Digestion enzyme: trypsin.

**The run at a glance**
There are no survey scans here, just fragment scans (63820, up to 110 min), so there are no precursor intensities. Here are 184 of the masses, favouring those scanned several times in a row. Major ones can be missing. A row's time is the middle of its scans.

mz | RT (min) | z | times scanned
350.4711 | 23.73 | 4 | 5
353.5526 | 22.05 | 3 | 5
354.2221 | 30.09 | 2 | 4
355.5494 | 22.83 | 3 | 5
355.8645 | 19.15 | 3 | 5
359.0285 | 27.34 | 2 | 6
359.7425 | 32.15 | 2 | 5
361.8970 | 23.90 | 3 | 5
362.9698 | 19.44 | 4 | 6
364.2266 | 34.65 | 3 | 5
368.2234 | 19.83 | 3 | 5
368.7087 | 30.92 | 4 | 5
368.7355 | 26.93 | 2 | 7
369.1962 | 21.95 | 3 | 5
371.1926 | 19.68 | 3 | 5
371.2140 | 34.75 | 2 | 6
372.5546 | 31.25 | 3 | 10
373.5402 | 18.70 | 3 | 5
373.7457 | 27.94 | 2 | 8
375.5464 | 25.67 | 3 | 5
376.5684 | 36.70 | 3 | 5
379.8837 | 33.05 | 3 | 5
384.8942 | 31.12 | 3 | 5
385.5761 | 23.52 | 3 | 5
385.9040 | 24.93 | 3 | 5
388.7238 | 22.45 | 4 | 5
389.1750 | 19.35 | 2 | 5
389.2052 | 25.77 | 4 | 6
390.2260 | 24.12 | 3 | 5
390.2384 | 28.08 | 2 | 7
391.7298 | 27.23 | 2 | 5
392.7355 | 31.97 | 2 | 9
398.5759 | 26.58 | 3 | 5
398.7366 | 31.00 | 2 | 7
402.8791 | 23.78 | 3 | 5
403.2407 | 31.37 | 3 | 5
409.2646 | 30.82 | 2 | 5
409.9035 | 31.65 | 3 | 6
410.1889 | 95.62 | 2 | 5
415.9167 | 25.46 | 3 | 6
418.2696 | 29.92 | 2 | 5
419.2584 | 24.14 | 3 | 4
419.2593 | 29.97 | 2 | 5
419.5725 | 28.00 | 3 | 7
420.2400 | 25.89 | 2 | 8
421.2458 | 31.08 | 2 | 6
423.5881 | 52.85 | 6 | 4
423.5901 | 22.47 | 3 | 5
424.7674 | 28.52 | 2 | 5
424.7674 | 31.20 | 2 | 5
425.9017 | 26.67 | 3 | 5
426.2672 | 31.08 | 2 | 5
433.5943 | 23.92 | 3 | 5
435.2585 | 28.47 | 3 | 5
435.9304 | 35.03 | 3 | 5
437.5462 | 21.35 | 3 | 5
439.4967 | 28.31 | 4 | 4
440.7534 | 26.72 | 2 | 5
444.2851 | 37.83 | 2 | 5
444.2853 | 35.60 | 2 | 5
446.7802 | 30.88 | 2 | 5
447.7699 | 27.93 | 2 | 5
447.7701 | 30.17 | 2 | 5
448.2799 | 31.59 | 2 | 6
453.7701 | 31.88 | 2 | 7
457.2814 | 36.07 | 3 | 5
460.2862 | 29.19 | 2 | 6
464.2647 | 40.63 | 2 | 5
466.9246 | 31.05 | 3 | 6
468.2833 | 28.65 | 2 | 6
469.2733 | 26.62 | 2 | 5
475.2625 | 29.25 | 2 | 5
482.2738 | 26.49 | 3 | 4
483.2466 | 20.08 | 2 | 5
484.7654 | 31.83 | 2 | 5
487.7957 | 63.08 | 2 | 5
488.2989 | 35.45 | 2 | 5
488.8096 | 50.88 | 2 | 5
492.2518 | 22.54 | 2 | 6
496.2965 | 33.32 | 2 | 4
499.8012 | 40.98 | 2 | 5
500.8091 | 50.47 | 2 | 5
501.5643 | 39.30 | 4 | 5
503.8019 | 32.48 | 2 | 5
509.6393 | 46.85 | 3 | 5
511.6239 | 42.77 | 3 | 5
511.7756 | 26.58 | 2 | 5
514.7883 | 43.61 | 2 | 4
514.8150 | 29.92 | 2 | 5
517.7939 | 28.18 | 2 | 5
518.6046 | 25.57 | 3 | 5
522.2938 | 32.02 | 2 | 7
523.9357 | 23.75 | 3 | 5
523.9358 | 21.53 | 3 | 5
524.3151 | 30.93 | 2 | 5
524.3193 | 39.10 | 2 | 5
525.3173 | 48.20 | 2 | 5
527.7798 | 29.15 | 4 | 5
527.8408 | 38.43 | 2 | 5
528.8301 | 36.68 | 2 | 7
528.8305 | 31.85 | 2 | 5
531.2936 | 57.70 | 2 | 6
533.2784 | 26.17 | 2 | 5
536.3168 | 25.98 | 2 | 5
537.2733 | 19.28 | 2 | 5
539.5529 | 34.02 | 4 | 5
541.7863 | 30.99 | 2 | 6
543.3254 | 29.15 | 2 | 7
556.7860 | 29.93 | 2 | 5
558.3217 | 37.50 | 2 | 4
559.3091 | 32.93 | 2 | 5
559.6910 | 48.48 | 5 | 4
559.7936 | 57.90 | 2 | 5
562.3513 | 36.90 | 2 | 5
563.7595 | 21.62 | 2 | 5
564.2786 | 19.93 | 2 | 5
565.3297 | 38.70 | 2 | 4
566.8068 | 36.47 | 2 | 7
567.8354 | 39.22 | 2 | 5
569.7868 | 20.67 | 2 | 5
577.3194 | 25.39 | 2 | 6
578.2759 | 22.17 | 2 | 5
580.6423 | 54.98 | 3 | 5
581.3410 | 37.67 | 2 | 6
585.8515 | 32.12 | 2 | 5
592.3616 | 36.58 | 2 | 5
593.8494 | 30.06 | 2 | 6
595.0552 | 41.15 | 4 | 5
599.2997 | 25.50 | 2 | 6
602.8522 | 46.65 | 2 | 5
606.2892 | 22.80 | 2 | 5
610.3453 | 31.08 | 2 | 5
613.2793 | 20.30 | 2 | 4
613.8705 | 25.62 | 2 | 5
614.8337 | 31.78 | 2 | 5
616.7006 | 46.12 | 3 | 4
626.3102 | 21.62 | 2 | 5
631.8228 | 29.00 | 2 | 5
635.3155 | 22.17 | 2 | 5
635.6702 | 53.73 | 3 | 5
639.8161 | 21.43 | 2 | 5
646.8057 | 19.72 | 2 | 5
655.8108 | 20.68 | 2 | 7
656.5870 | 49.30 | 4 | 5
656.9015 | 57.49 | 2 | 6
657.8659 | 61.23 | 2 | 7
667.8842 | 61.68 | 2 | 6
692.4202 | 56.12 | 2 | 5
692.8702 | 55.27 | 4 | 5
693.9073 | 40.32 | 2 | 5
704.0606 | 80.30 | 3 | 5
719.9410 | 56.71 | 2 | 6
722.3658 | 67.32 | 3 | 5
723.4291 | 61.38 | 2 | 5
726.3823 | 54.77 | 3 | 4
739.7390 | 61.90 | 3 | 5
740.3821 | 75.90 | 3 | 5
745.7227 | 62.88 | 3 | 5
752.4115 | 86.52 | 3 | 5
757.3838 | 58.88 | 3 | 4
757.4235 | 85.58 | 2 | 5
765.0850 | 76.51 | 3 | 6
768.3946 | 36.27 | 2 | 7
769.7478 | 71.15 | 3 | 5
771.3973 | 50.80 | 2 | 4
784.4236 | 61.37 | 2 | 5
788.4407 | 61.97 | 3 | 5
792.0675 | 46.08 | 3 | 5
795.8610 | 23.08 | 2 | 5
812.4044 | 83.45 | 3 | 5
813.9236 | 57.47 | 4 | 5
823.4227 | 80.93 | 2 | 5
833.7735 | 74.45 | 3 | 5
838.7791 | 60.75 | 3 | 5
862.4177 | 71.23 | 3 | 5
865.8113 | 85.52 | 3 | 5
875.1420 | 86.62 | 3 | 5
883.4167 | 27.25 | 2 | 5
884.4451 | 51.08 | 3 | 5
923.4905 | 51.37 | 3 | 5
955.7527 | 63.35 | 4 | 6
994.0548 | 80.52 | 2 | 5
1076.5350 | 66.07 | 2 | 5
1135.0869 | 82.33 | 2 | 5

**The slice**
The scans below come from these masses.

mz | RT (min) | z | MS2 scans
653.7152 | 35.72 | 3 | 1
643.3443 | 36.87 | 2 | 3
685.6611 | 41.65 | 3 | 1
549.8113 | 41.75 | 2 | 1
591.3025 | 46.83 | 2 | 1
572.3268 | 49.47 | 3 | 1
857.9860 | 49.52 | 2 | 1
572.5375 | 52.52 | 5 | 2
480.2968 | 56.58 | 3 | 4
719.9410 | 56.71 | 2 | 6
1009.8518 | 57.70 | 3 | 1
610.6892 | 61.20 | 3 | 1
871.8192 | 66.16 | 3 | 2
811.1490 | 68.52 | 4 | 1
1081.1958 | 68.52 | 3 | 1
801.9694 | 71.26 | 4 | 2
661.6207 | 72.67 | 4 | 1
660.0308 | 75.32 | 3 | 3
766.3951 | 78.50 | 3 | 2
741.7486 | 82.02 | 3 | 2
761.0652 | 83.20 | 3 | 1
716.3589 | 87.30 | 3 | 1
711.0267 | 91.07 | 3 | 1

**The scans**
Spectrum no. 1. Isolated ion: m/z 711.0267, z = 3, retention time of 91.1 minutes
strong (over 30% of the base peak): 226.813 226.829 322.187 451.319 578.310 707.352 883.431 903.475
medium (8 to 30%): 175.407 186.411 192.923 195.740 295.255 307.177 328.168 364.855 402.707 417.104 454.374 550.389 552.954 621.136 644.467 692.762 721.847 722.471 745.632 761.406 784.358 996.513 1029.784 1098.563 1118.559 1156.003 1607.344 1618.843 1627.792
Identified fragments:
- y2 +FR, 322.187
- y6, 784.358
- y7 +V, 883.431
- y8 +I, 996.513
- b3 +[TMTpro]-GTD, 578.310
- b4 +E, 707.352
- b6 +PV, 903.475
- int(PVM), 328.168
Shortlist:
- [TMTpro]-GTDEPVMTIVEFADFR (99%)

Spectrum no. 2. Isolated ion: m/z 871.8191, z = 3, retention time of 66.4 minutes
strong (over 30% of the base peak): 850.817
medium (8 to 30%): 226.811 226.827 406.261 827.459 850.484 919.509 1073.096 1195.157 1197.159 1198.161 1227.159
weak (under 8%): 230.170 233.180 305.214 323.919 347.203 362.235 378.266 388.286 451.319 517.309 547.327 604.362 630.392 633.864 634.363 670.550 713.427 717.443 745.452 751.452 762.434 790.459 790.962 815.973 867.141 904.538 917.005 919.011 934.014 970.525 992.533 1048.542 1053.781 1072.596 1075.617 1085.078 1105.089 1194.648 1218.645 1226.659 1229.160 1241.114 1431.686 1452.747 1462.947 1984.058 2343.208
Identified fragments:
- y3 +ATR, 347.203
- y5 +AV, 517.309
- y6 +L, 630.392
- b1 +[TMTpro]-T, 406.261
- b3 +PT, 604.362
- b4 +I, 717.443
- b6 +SD, 919.509
- b7 +E, 1048.542
- b9^2 +VK[TMTpro], 790.459
- b11^2 +QE, 919.011
- b12 +M[Oxidation], 1984.058
- b12^2, 992.533
- y7-64, 713.427
- y9-64, 970.525
- a1, 378.266
- parent-64^3, 850.484
- cleaved tag, 305.214
- b9^2+i, 790.962
Shortlist:
- [TMTpro]-TPTISDEVK[TMTpro]QEM[Oxidation]LAVATR (90%)

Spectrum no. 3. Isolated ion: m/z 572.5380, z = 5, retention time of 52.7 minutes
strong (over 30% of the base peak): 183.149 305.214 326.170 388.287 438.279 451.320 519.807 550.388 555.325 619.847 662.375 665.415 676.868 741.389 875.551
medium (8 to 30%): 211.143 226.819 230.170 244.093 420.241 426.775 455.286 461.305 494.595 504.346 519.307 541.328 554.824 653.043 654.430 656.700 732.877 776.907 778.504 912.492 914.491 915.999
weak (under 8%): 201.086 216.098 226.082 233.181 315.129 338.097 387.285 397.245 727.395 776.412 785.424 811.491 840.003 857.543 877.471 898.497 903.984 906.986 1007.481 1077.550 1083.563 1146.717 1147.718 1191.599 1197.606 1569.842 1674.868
Identified fragments: nothing assigned
Shortlist: no confident match

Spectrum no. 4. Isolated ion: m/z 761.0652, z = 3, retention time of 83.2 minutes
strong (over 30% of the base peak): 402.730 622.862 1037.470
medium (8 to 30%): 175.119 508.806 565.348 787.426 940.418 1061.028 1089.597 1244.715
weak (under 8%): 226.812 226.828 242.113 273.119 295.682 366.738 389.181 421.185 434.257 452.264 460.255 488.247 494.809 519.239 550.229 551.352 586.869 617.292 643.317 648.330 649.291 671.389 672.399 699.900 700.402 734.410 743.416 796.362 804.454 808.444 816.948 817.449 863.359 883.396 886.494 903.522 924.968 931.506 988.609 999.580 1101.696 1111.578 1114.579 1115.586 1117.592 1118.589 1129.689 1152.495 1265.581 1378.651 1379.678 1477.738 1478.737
Identified fragments:
- y1 +R, 175.119
- y3 +MD, 421.185
- y4 +E, 550.229
- y5 +V, 649.291
- y6 +F, 796.362
- y7 +S, 883.396
- y8 +G, 940.418
- y9 +P, 1037.470
- y9^2, 519.239
- y10 +D, 1152.495
- y11 +L, 1265.581
- y13 +VL, 1477.738
- b1 +[TMTpro]-E, 434.257
- b2^2 +R, 295.682
- b4 +VD, 804.454
- b4^2, 402.730
- b5 +V, 903.522
- b5^2, 452.264
- b6^2 +L, 508.806
- b7 +L, 1129.689
- b7^2, 565.348
- b8 +D, 1244.715
- b8^2, 622.862
- b9^2 +P, 671.389
- b10^2 +G, 699.900
- b11^2 +S, 743.416
- b12^2 +F, 816.948
- y2-17, 273.119
- b3-17, 672.399
- b4-17, 787.426
- b5-17, 886.494
- b6-17, 999.580
- b11-18^2, 734.410
- a7, 1101.696
- int(PGS), 242.113
- int(PGSF), 389.181
- int(PGSFV), 488.247
- int(PGSFVE), 617.292
- b10^2+i, 700.402
- b12^2+i, 817.449
- y13+i, 1478.737
Shortlist:
- [TMTpro]-ERVDVLLDPGSFVEMDR (99%)

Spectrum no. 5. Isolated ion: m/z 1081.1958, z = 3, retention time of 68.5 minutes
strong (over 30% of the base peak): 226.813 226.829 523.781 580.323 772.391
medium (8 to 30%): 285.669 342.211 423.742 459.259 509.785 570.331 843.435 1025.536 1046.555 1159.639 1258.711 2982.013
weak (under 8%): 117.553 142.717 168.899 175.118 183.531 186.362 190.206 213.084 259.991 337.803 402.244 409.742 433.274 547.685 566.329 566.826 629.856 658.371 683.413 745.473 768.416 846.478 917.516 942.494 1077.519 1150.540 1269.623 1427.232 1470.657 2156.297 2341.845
Identified fragments:
- y1 +R, 175.118
- y4 +GAV, 402.244
- y8, 772.391
- y9 +A, 843.435
- y10 +V, 942.494
- b2 +[TMTpro]-GA, 433.274
- b3 +H, 570.331
- b3^2, 285.669
- b4 +I, 683.413
- b4^2, 342.211
- b5 +Y, 846.478
- b5^2, 423.742
- b6 +A, 917.516
- b6^2, 459.259
- b7 +E, 1046.555
- b7^2, 523.781
- b8 +I, 1159.639
- b8^2, 580.323
- b9 +V, 1258.711
- b9^2, 629.856
- b10^2 +G, 658.371
- b12^2 +YG, 768.416
- b20^2, 1150.540
- y11-64, 1025.536
Shortlist:
- [TMTpro]-GAHIYAEIVGYGATSDGADM[Oxidation]VAPSGEGAVR (99%)

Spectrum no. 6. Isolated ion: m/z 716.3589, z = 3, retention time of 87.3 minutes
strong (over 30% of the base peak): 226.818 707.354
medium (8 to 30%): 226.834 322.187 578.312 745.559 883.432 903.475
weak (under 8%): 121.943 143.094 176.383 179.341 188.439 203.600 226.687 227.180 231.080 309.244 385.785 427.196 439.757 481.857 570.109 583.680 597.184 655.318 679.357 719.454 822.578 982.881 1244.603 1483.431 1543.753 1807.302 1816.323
Compared with scan 1, the neutral mass is about 16.00 Da heavier. Shared peaks include that scan's b3, b4, b6, y2 and y7.
Identified fragments:
- y2 +FR, 322.187
- y5 +FAD, 655.318
- y7 +VE, 883.432
- y10 +M[Oxidation]TI, 1244.603
- b3 +[TMTpro]-GTD, 578.312
- b4 +E, 707.354
- b6 +PV, 903.475
- a4, 679.357
Shortlist:
- [TMTpro]-GTDEPVM[Oxidation]TIVEFADFR (90%)

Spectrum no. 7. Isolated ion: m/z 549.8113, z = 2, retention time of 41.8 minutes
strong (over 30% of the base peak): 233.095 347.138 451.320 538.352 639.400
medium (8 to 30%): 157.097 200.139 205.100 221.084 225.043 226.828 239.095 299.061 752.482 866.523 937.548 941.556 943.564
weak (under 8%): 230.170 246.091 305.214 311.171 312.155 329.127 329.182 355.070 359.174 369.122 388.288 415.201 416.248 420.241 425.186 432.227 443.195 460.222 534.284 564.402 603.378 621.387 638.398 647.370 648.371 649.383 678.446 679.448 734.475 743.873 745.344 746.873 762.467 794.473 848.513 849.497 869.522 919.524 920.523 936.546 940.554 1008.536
Identified fragments:
- y1 +K[TMTpro], 451.320
- y2 +S, 538.352
- y3 +T, 639.400
- y4 +I, 752.482
- y5 +N, 866.523
- b2 +TM, 233.095
- b3 +N, 347.138
- b4 +I, 460.222
- y3-18, 621.387
- y4-18, 734.475
- y5-18, 848.513
- y5-17, 849.497
- b3-18, 329.127
- b4-17, 443.195
- a2, 205.100
- a4, 432.227
- int(MN), 246.091
- int(NIT-18), 311.171
- int(NIT), 329.182
- int(MNI), 359.174
- cleaved tag, 305.214
Shortlist:
- TMNITSK[TMTpro] (99%)

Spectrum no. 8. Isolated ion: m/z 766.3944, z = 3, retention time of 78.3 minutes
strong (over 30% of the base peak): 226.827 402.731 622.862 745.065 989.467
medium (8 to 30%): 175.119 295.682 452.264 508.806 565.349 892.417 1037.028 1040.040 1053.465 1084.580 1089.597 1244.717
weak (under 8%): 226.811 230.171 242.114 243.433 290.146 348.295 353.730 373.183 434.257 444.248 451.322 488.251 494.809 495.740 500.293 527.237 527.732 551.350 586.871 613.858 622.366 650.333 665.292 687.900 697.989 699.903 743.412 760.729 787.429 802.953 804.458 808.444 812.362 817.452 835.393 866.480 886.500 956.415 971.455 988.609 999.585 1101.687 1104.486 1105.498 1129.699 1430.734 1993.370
Against scan 4, the neutral mass is about 15.99 Da heavier. Shared peaks include scan 4's b6^2, b7, b7^2, b8, b8^2, b10^2, b11^2 and y1. Moved by the same mass, divided by the ion's charge: scan 4's y5 to 665.292, y6 to 812.362, y8 to 956.415, y9 to 1053.465, y9^2 to 527.237.
Identified fragments:
- y1 +R, 175.119
- y2 +D, 290.146
- y5 +VEM[Oxidation], 665.292
- y6 +F, 812.362
- y8 +GS, 956.415
- y9 +P, 1053.465
- y9^2, 527.237
- b1 +[TMTpro]-E, 434.257
- b2^2 +R, 295.682
- b4 +VD, 804.458
- b4^2, 402.731
- b5^2 +V, 452.264
- b6^2 +L, 508.806
- b7 +L, 1129.699
- b7^2, 565.349
- b8 +D, 1244.717
- b8^2, 622.862
- b10^2 +PG, 699.903
- b11^2 +S, 743.412
- b13^2 +FV, 866.480
- y3-64, 373.183
- y7-64, 835.393
- y8-64, 892.417
- y9-64, 989.467
- b4-17, 787.429
- b5-17, 886.500
- b6-17, 999.585
- b6-17^2, 500.293
- b8-18^2, 613.858
- parent-64^3, 745.065
- int(PGS), 242.114
- int(PGSFV), 488.251
Shortlist:
- [TMTpro]-ERVDVLLDPGSFVEM[Oxidation]DR (99%)

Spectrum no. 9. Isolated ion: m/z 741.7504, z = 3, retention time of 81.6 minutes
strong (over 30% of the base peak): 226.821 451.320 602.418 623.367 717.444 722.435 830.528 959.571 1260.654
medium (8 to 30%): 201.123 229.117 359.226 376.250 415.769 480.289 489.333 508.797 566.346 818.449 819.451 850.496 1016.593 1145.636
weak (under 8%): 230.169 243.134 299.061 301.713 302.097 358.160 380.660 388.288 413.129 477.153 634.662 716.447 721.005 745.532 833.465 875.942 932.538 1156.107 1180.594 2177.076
Identified fragments:
- y1 +K[TMTpro], 451.320
- y2 +D, 566.346
- y3 +G, 623.367
- y4 +V, 722.435
- y5 +Q, 850.496
- b1 +[TMTpro]-A, 376.250
- b2 +L, 489.333
- b3 +I, 602.418
- b4 +D, 717.444
- b5 +L, 830.528
- b6 +E, 959.571
- b7 +G, 1016.593
- b8 +E, 1145.636
- b9 +D, 1260.654
- y5-17, 833.465
- int(ID-28), 201.123
- int(ID), 229.117
- int(LE), 243.134
- int(GED), 302.097
- int(DLE), 358.160
Shortlist:
- [TMTpro]-ALIDLEGEDLQVGDK[TMTpro] (99%)

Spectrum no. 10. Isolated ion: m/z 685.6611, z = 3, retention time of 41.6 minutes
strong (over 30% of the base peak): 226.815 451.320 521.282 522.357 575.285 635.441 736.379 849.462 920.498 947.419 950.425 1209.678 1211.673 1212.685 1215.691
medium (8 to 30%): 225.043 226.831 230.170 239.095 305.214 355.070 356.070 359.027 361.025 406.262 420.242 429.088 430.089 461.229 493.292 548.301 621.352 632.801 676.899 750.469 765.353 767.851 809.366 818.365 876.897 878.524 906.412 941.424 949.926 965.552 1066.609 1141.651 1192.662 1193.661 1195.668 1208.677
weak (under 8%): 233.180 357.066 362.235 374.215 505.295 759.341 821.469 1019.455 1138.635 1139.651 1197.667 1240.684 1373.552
Identified fragments:
- y3 +AQR, 374.215
- y4 +F, 521.282
- y6 +ED, 765.353
- y7^2 +R, 461.229
- y9^2 +ID, 575.285
- y10^2 +D, 632.801
- y13^2 +QNE, 818.365
- b1 +[TMTpro]-D, 420.242
- b2 +Q, 548.301
- b5 +NED, 906.412
- b10^2, 767.851
- b12^2 +FA, 876.897
- y8-17, 1019.455
- y13-18^2, 809.366
- b10-17^2, 759.341
- cleaved tag, 305.214
Shortlist:
- [TMTpro]-DQNEDIDREDFAQR (99%)
Probably mixed in: [TMTpro]-TSQDIAK[TMTpro], 2+, precursor 685.91. Ions: y1 451.320, b2 493.292, y2 522.357, b3 621.352, y3 635.441, b4 736.379, y4 750.469, b5 849.462, y5 878.524, b6 920.498, y6 965.552

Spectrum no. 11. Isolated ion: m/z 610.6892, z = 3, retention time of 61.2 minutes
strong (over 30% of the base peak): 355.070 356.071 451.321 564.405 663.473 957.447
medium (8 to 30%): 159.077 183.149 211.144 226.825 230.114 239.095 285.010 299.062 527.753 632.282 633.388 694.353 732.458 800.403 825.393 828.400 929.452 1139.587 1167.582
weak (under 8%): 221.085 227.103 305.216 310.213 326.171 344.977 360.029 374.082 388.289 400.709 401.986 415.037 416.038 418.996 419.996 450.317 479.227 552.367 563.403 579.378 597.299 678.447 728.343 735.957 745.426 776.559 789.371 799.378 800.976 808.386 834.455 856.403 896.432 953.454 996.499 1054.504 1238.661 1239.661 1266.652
Identified fragments:
- y1 +K[TMTpro], 451.321
- y2 +I, 564.405
- y3 +V, 663.473
- y4 +I, 776.559
- y11^2, 800.976
- b2 +TG, 159.077
- b3 +A, 230.114
- b6 +MDR, 632.282
- b8 +PV, 828.400
- b9 +E, 957.447
- b9^2, 479.227
- b10 +P, 1054.504
- b10^2, 527.753
- b11 +I, 1167.582
- b12 +V, 1266.652
- a9, 929.452
- a11, 1139.587
- a12, 1238.661
- int(PI-28), 183.149
- int(PI), 211.144
- int(EP), 227.103
- int(PIV), 310.213
- int(PVE), 326.171
- cleaved tag, 305.216
- a12+i, 1239.661
Shortlist:
- TGAMDRPVEPIVIK[TMTpro] (99%)

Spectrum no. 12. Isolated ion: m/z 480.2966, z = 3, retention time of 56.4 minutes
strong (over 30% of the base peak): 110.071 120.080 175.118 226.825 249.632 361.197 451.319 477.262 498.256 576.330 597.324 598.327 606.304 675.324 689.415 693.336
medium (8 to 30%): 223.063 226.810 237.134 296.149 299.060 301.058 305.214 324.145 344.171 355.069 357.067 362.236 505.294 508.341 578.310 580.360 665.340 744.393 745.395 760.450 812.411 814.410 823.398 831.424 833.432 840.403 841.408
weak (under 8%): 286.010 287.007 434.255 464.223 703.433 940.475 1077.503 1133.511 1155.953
Identified fragments:
- y1 +K[TMTpro], 451.319
- y2 +E, 580.360
- b1 +[TMTpro]-E, 434.255
- b2 +A, 505.294
- b3 +A, 576.330
- b4 +L, 689.415
- b5 +A, 760.450
- cleaved tag, 305.214
Shortlist:
- [TMTpro]-EAALAVEK[TMTpro] (90%)
Probably mixed in: [TMTpro]-GDESFVHWR, 3+, precursor 479.58. Ions: y1 175.118, y2 361.197, b2 477.262, y3 498.256, y4 597.324, b3 606.304, b4 693.336, y5 744.393, y6 831.424, b5 840.403

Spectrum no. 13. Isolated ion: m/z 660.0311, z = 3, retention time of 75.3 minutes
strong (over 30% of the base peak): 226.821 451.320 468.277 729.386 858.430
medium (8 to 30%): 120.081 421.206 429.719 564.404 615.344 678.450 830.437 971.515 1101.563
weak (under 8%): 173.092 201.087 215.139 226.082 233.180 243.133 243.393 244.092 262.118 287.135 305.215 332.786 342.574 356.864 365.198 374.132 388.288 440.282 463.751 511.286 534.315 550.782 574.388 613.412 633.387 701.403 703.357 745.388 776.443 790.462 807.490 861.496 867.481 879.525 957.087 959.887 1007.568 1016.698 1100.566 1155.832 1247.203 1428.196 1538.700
Identified fragments:
- y1 +K[TMTpro], 451.320
- y2 +I, 564.404
- y3 +N, 678.450
- y4 +E, 807.490
- y6 +EA, 1007.568
- b1 +[TMTpro]-Y, 468.277
- b2 +F, 615.344
- b3 +N, 729.386
- b4 +E, 858.430
- b5 +L, 971.515
- b6 +E, 1100.566
- y4-17, 790.462
- y5-17, 861.496
- a1, 440.282
- a4, 830.437
- int(EA-28), 173.092
- int(EA), 201.087
- int(EL-28), 215.139
- int(NE-18), 226.082
- int(EL), 243.133
- int(NE), 244.092
- int(FN), 262.118
- immonium F, 120.081
- cleaved tag, 305.215
- b6+i, 1101.563
Shortlist:
- [TMTpro]-YFNELEAENIK[TMTpro] (99%)

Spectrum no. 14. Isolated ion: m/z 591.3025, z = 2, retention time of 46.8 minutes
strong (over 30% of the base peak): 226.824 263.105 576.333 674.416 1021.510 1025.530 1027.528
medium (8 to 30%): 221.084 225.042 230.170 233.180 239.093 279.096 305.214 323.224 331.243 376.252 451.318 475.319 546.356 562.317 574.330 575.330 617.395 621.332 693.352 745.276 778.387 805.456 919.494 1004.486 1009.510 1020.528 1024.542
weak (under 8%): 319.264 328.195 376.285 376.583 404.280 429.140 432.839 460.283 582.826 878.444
Identified fragments:
- y2 +PM[Oxidation], 263.105
- b1 +[TMTpro]-A, 376.252
- b2 +V, 475.319
- b3 +A, 546.356
- b4 +A, 617.395
- b5 +G, 674.416
- b6 +M, 805.456
- b7 +N, 919.494
- cleaved tag, 305.214
Shortlist:
- [TMTpro]-AVAAGMNPM[Oxidation] (90%)
- [TMTpro]-AVAAGMNP[Oxidation]M (10%)

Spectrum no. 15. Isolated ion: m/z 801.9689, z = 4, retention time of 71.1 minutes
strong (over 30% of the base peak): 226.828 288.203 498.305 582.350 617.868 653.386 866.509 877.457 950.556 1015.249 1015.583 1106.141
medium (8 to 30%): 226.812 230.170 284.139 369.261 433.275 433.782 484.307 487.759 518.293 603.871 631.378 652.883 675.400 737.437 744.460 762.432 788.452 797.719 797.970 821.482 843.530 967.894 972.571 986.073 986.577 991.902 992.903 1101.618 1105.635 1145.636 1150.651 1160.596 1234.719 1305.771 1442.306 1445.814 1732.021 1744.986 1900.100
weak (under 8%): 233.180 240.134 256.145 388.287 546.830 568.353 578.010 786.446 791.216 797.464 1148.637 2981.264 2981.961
Identified fragments:
- y2 +IR, 288.203
- y4 +TE, 518.293
- y5 +L, 631.378
- y6 +L, 744.460
- y7 +V, 843.530
- y8 +E, 972.571
- y9 +E, 1101.618
- y12 +PTK[TMTpro], 1732.021
- y12^2, 866.509
- y12^3, 578.010
- y14 +PA, 1900.100
- y14^2, 950.556
- y15^2 +A, 986.073
- y18^2 +PAA, 1105.635
- b1^2 +[TMTpro]-K[TMTpro], 369.261
- b2^2 +E, 433.782
- b3^2 +E, 498.305
- b4^2 +P, 546.830
- b5^2 +A, 582.350
- b6 +A, 1234.719
- b6^2, 617.868
- b7 +A, 1305.771
- b7^2, 653.386
- b9^2 +PA, 737.437
- parent-18^4, 797.464
- parent-17^4, 797.719
- int(PAA), 240.134
- parent-17^4+i, 797.970
- y15^2+i, 986.577
- y18^2+i, 1106.141
Shortlist:
- [TMTpro]-K[TMTpro]EEPAAAPAPTK[TMTpro]EEVLLTEIR (99%)

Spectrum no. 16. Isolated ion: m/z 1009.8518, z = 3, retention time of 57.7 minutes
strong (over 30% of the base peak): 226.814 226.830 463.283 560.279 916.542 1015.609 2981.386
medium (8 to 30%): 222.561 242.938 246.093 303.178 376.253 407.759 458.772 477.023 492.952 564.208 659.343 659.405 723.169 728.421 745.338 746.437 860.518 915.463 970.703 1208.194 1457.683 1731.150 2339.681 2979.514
Identified fragments:
- y2 +QR, 303.178
- y4 +QE, 560.279
- y5 +V, 659.343
- y7 +QQ, 915.463
- b1 +[TMTpro]-A, 376.253
- b2 +S, 463.283
- b4 +PV, 659.405
- b5 +S, 746.437
- b7 +LG, 916.542
- b8 +V, 1015.609
- b5-18, 728.421
Shortlist:
- [TMTpro]-ASPVSLGVPSEATANNGQQQQVQEQR (90%)

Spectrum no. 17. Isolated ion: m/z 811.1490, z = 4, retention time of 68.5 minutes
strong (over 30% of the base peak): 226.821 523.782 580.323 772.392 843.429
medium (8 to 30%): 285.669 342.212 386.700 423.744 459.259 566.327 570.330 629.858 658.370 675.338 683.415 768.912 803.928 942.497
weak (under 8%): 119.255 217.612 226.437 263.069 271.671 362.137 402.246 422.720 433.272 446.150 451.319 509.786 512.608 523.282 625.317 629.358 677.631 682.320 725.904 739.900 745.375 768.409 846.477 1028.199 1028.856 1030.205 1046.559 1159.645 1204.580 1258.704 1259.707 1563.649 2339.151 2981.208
The same neutral mass as scan 5, in a different charge state and at about the same time. The peaks in common include that scan's b9, b9^2, b10^2, b12^2, y4, y8, y9 and y10.
Identified fragments:
- y4, 402.246
- y7 +SGE, 675.338
- y8 +P, 772.392
- y8^2, 386.700
- y9 +A, 843.429
- y10 +V, 942.497
- b2 +[TMTpro]-GA, 433.272
- b3 +H, 570.330
- b3^2, 285.669
- b4 +I, 683.415
- b4^2, 342.212
- b5 +Y, 846.477
- b5^2, 423.744
- b6^2 +A, 459.259
- b7 +E, 1046.559
- b7^2, 523.782
- b8 +I, 1159.645
- b8^2, 580.323
- b9 +V, 1258.704
- b9^2, 629.858
- b10^2 +G, 658.370
- b11^2 +Y, 739.900
- b12^2 +G, 768.409
- b13^2 +A, 803.928
- int(DM[Oxidation]), 263.069
- int(DM[Oxidation]V), 362.137
- b12^2+i, 768.912
- b9+i, 1259.707
Shortlist:
- [TMTpro]-GAHIYAEIVGYGATSDGADM[Oxidation]VAPSGEGAVR (99%)

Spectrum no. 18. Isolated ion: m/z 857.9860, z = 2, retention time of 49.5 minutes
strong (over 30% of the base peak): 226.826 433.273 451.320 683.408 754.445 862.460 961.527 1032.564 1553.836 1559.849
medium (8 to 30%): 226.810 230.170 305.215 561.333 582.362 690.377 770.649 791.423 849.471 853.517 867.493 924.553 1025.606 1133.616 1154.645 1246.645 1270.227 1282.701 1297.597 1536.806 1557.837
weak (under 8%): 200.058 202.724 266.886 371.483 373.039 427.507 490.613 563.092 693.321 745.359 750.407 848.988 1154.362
Identified fragments:
- y1 +K[TMTpro], 451.320
- y2 +M, 582.362
- y3 +T, 683.408
- y4 +A, 754.445
- y5 +V, 853.517
- y6 +A, 924.553
- y7 +T, 1025.606
- y8 +E, 1154.645
- y9 +Q, 1282.701
- b1 +[TMTpro]-Q, 433.273
- b2 +Q, 561.333
- b3 +E, 690.377
- b4 +T, 791.423
- b5 +A, 862.460
- b6 +V, 961.527
- b7 +A, 1032.564
- b8 +T, 1133.616
- b9-18, 1246.645
- parent-18^2, 848.988
- parent-17^2, 849.471
- cleaved tag, 305.215
Shortlist:
- [TMTpro]-QQETAVATMK[TMTpro] (99%)

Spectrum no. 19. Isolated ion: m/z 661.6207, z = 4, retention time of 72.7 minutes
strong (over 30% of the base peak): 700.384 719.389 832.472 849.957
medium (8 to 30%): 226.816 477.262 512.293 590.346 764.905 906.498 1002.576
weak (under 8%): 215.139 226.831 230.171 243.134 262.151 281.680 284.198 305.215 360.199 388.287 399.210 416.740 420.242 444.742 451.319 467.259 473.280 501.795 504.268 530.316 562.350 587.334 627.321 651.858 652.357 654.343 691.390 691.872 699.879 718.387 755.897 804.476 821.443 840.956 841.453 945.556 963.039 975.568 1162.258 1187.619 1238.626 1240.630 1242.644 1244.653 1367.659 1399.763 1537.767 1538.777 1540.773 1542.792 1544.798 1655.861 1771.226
Identified fragments:
- y2 +SR, 262.151
- y3 +H, 399.210
- y4 +I, 512.293
- y5 +D, 627.321
- y6^2 +K[TMTpro], 530.316
- y7^2 +N, 587.334
- y8^2 +E, 651.858
- y9 +P, 1399.763
- y9^2, 700.384
- y9^3, 467.259
- y10^2 +E, 764.905
- y11^2 +L, 821.443
- y12^2 +G, 849.957
- y13^2 +L, 906.498
- y14^2 +L, 963.039
- b1 +[TMTpro]-D, 420.242
- b2 +G, 477.262
- b3 +I, 590.346
- b4 +E, 719.389
- b5 +L, 832.472
- b6 +L, 945.556
- b7 +G, 1002.576
- y9-17^2, 691.872
- y10-18^2, 755.897
- y12-18^2, 840.956
- a3, 562.350
- a4, 691.390
- a5, 804.476
- int(IE-28), 215.139
- int(IE), 243.134
- int(LLG), 284.198
- cleaved tag, 305.215
- y12-18^2+i, 841.453
Shortlist:
- [TMTpro]-DGIELLGLEPENK[TMTpro]DIHSR (99%)

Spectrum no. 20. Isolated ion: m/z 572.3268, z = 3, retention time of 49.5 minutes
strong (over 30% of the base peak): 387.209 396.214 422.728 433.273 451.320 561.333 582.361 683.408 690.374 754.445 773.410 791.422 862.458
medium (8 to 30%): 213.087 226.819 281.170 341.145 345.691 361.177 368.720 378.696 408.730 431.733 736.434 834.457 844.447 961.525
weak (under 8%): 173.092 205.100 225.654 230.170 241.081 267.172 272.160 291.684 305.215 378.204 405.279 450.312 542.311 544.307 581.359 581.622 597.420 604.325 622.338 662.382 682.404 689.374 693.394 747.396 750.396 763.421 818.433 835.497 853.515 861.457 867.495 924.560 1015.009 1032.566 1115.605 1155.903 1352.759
The same neutral mass as scan 18, in a different charge state and at about the same time. Shared peaks include scan 18's b6, b7, y1, y2, y3, y4, y5 and y6.
Identified fragments:
- y1 +K[TMTpro], 451.320
- y2 +M, 582.361
- y2^2, 291.684
- y3 +T, 683.408
- y4 +A, 754.445
- y5 +V, 853.515
- y6 +A, 924.560
- b1 +[TMTpro]-Q, 433.273
- b2 +Q, 561.333
- b3 +E, 690.374
- b4 +T, 791.422
- b5 +A, 862.458
- b6 +V, 961.525
- b7 +A, 1032.566
- y4-18, 736.434
- y4-18^2, 368.720
- y5-18, 835.497
- b2-17, 544.307
- b4-18, 773.410
- b5-18, 844.447
- b8-18, 1115.605
- a1, 405.279
- a3, 662.382
- int(TA), 173.092
- int(TAV), 272.160
- cleaved tag, 305.215
Shortlist:
- [TMTpro]-QQETAVATMK[TMTpro] (99%)

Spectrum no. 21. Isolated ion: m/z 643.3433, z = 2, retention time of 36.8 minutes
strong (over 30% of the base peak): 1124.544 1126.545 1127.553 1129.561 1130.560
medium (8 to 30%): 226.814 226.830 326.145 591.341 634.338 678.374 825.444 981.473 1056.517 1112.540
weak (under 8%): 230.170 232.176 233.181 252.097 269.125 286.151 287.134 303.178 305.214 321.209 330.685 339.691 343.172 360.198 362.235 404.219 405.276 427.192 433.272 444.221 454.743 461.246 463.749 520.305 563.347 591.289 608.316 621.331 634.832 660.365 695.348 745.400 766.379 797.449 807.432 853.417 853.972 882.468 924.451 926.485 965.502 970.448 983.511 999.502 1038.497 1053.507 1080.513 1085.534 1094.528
Identified fragments:
- y2 +QR, 303.178
- y3 +G, 360.198
- y4 +T, 461.246
- y5 +F, 608.316
- y6 +S, 695.348
- y7 +A, 766.379
- y8 +S, 853.417
- y9 +A, 924.451
- b1 +[TMTpro]-G, 362.235
- b2 +A, 433.272
- b3 +S, 520.305
- b4 +A, 591.341
- b5 +S, 678.374
- b6 +F, 825.444
- b7 +T, 926.485
- b8 +G, 983.511
- y2-17, 286.151
- y3-17, 343.172
- y4-17, 444.221
- y5-17, 591.289
- b5-18, 660.365
- b6-18, 807.432
- b8-18, 965.502
- a2, 405.276
- a4, 563.347
- a6, 797.449
- parent-18^2, 634.338
- parent-17^2, 634.832
- int(TGQ-18), 269.125
- int(TGQ), 287.134
- cleaved tag, 305.214
Shortlist:
- [TMTpro]-GASASFTGQR (99%)

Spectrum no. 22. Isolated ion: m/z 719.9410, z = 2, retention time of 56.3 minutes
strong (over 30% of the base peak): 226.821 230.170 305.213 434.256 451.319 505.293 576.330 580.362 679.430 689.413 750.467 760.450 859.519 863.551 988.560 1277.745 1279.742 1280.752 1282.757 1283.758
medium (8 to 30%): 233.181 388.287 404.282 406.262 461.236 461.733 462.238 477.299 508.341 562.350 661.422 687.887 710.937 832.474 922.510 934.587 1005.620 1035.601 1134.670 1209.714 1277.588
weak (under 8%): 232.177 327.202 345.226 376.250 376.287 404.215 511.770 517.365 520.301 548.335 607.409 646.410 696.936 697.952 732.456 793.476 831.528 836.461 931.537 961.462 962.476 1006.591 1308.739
Same neutral mass as scan 12, at another charge and at about the same time. The peaks in common include scan 12's b1, b2, b3, b4, b5, y1 and y2.
Identified fragments:
- y1 +K[TMTpro], 451.319
- y2 +E, 580.362
- y3 +V, 679.430
- y4 +A, 750.467
- y5 +L, 863.551
- y6 +A, 934.587
- y7 +A, 1005.620
- b1 +[TMTpro]-E, 434.256
- b2 +A, 505.293
- b3 +A, 576.330
- b4 +L, 689.413
- b5 +A, 760.450
- b6 +V, 859.519
- b7 +E, 988.560
- y2-18, 562.350
- y3-18, 661.422
- y4-18, 732.456
- a1, 406.262
- a2, 477.299
- a3, 548.335
- a6, 831.528
- parent-18^2, 710.937
- int(AALA), 327.202
- cleaved tag, 305.213
Shortlist:
- [TMTpro]-EAALAVEK[TMTpro] (99%)
Probably mixed in: [TMTpro]-VIEGEVGK[TMTpro], 2+, precursor 719.94. Ions: y2 508.341, b2 517.365, y3 607.409, b3 646.410, y5 793.476, b5 832.474, y6 922.510, b6 931.537, y7 1035.601

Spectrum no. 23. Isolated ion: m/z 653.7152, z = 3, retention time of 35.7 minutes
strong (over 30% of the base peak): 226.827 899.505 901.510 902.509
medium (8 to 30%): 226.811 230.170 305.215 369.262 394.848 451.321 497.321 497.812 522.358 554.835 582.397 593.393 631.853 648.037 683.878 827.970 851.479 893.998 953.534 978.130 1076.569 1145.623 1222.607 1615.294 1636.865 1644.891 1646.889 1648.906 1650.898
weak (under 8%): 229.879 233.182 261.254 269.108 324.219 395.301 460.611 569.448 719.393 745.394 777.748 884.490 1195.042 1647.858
Identified fragments:
- y1 +K[TMTpro], 451.321
- y2 +A, 522.358
- y3 +A, 593.393
- y5 +EE, 851.479
- b1^2 +[TMTpro]-K[TMTpro], 369.262
- b3^2 +QQ, 497.321
- b4^2 +N[Deamidated], 554.835
- b6^2 +EE, 683.878
- b7^2 +A, 719.393
- parent-17^3, 648.037
- cleaved tag, 305.215
Shortlist:
- [TMTpro]-K[TMTpro]QQN[Deamidated]EEAAK[TMTpro] (75%)
- [TMTpro]-K[TMTpro]Q[Deamidated]QNEEAAK[TMTpro] (15%)
- [TMTpro]-K[TMTpro]QQ[Deamidated]NEEAAK[TMTpro] (5%)

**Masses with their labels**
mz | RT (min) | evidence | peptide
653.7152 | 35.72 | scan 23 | [TMTpro]-K[TMTpro]QQN[Deamidated]EEAAK[TMTpro] (site uncertain)
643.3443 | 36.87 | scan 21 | [TMTpro]-GASASFTGQR
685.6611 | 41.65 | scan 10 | [TMTpro]-DQNEDIDREDFAQR
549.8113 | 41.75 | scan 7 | TMNITSK[TMTpro]
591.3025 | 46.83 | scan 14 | [TMTpro]-AVAAGMNPM[Oxidation] (site uncertain)
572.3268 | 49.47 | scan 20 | [TMTpro]-QQETAVATMK[TMTpro]
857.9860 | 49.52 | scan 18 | [TMTpro]-QQETAVATMK[TMTpro]
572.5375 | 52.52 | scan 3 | unknown
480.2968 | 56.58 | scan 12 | [TMTpro]-EAALAVEK[TMTpro]
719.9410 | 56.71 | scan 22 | [TMTpro]-EAALAVEK[TMTpro]
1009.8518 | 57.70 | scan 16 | [TMTpro]-ASPVSLGVPSEATANNGQQQQVQEQR
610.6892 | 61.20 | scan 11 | TGAMDRPVEPIVIK[TMTpro]
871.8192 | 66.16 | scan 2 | [TMTpro]-TPTISDEVK[TMTpro]QEM[Oxidation]LAVATR
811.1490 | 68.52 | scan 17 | [TMTpro]-GAHIYAEIVGYGATSDGADM[Oxidation]VAPSGEGAVR
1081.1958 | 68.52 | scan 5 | [TMTpro]-GAHIYAEIVGYGATSDGADM[Oxidation]VAPSGEGAVR
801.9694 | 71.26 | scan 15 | [TMTpro]-K[TMTpro]EEPAAAPAPTK[TMTpro]EEVLLTEIR
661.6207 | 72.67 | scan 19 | [TMTpro]-DGIELLGLEPENK[TMTpro]DIHSR
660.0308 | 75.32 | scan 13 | [TMTpro]-YFNELEAENIK[TMTpro]
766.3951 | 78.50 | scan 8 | [TMTpro]-ERVDVLLDPGSFVEM[Oxidation]DR
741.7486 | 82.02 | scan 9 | [TMTpro]-ALIDLEGEDLQVGDK[TMTpro]
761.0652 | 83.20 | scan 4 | [TMTpro]-ERVDVLLDPGSFVEMDR
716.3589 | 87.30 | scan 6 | [TMTpro]-GTDEPVM[Oxidation]TIVEFADFR
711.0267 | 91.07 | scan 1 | [TMTpro]-GTDEPVMTIVEFADFR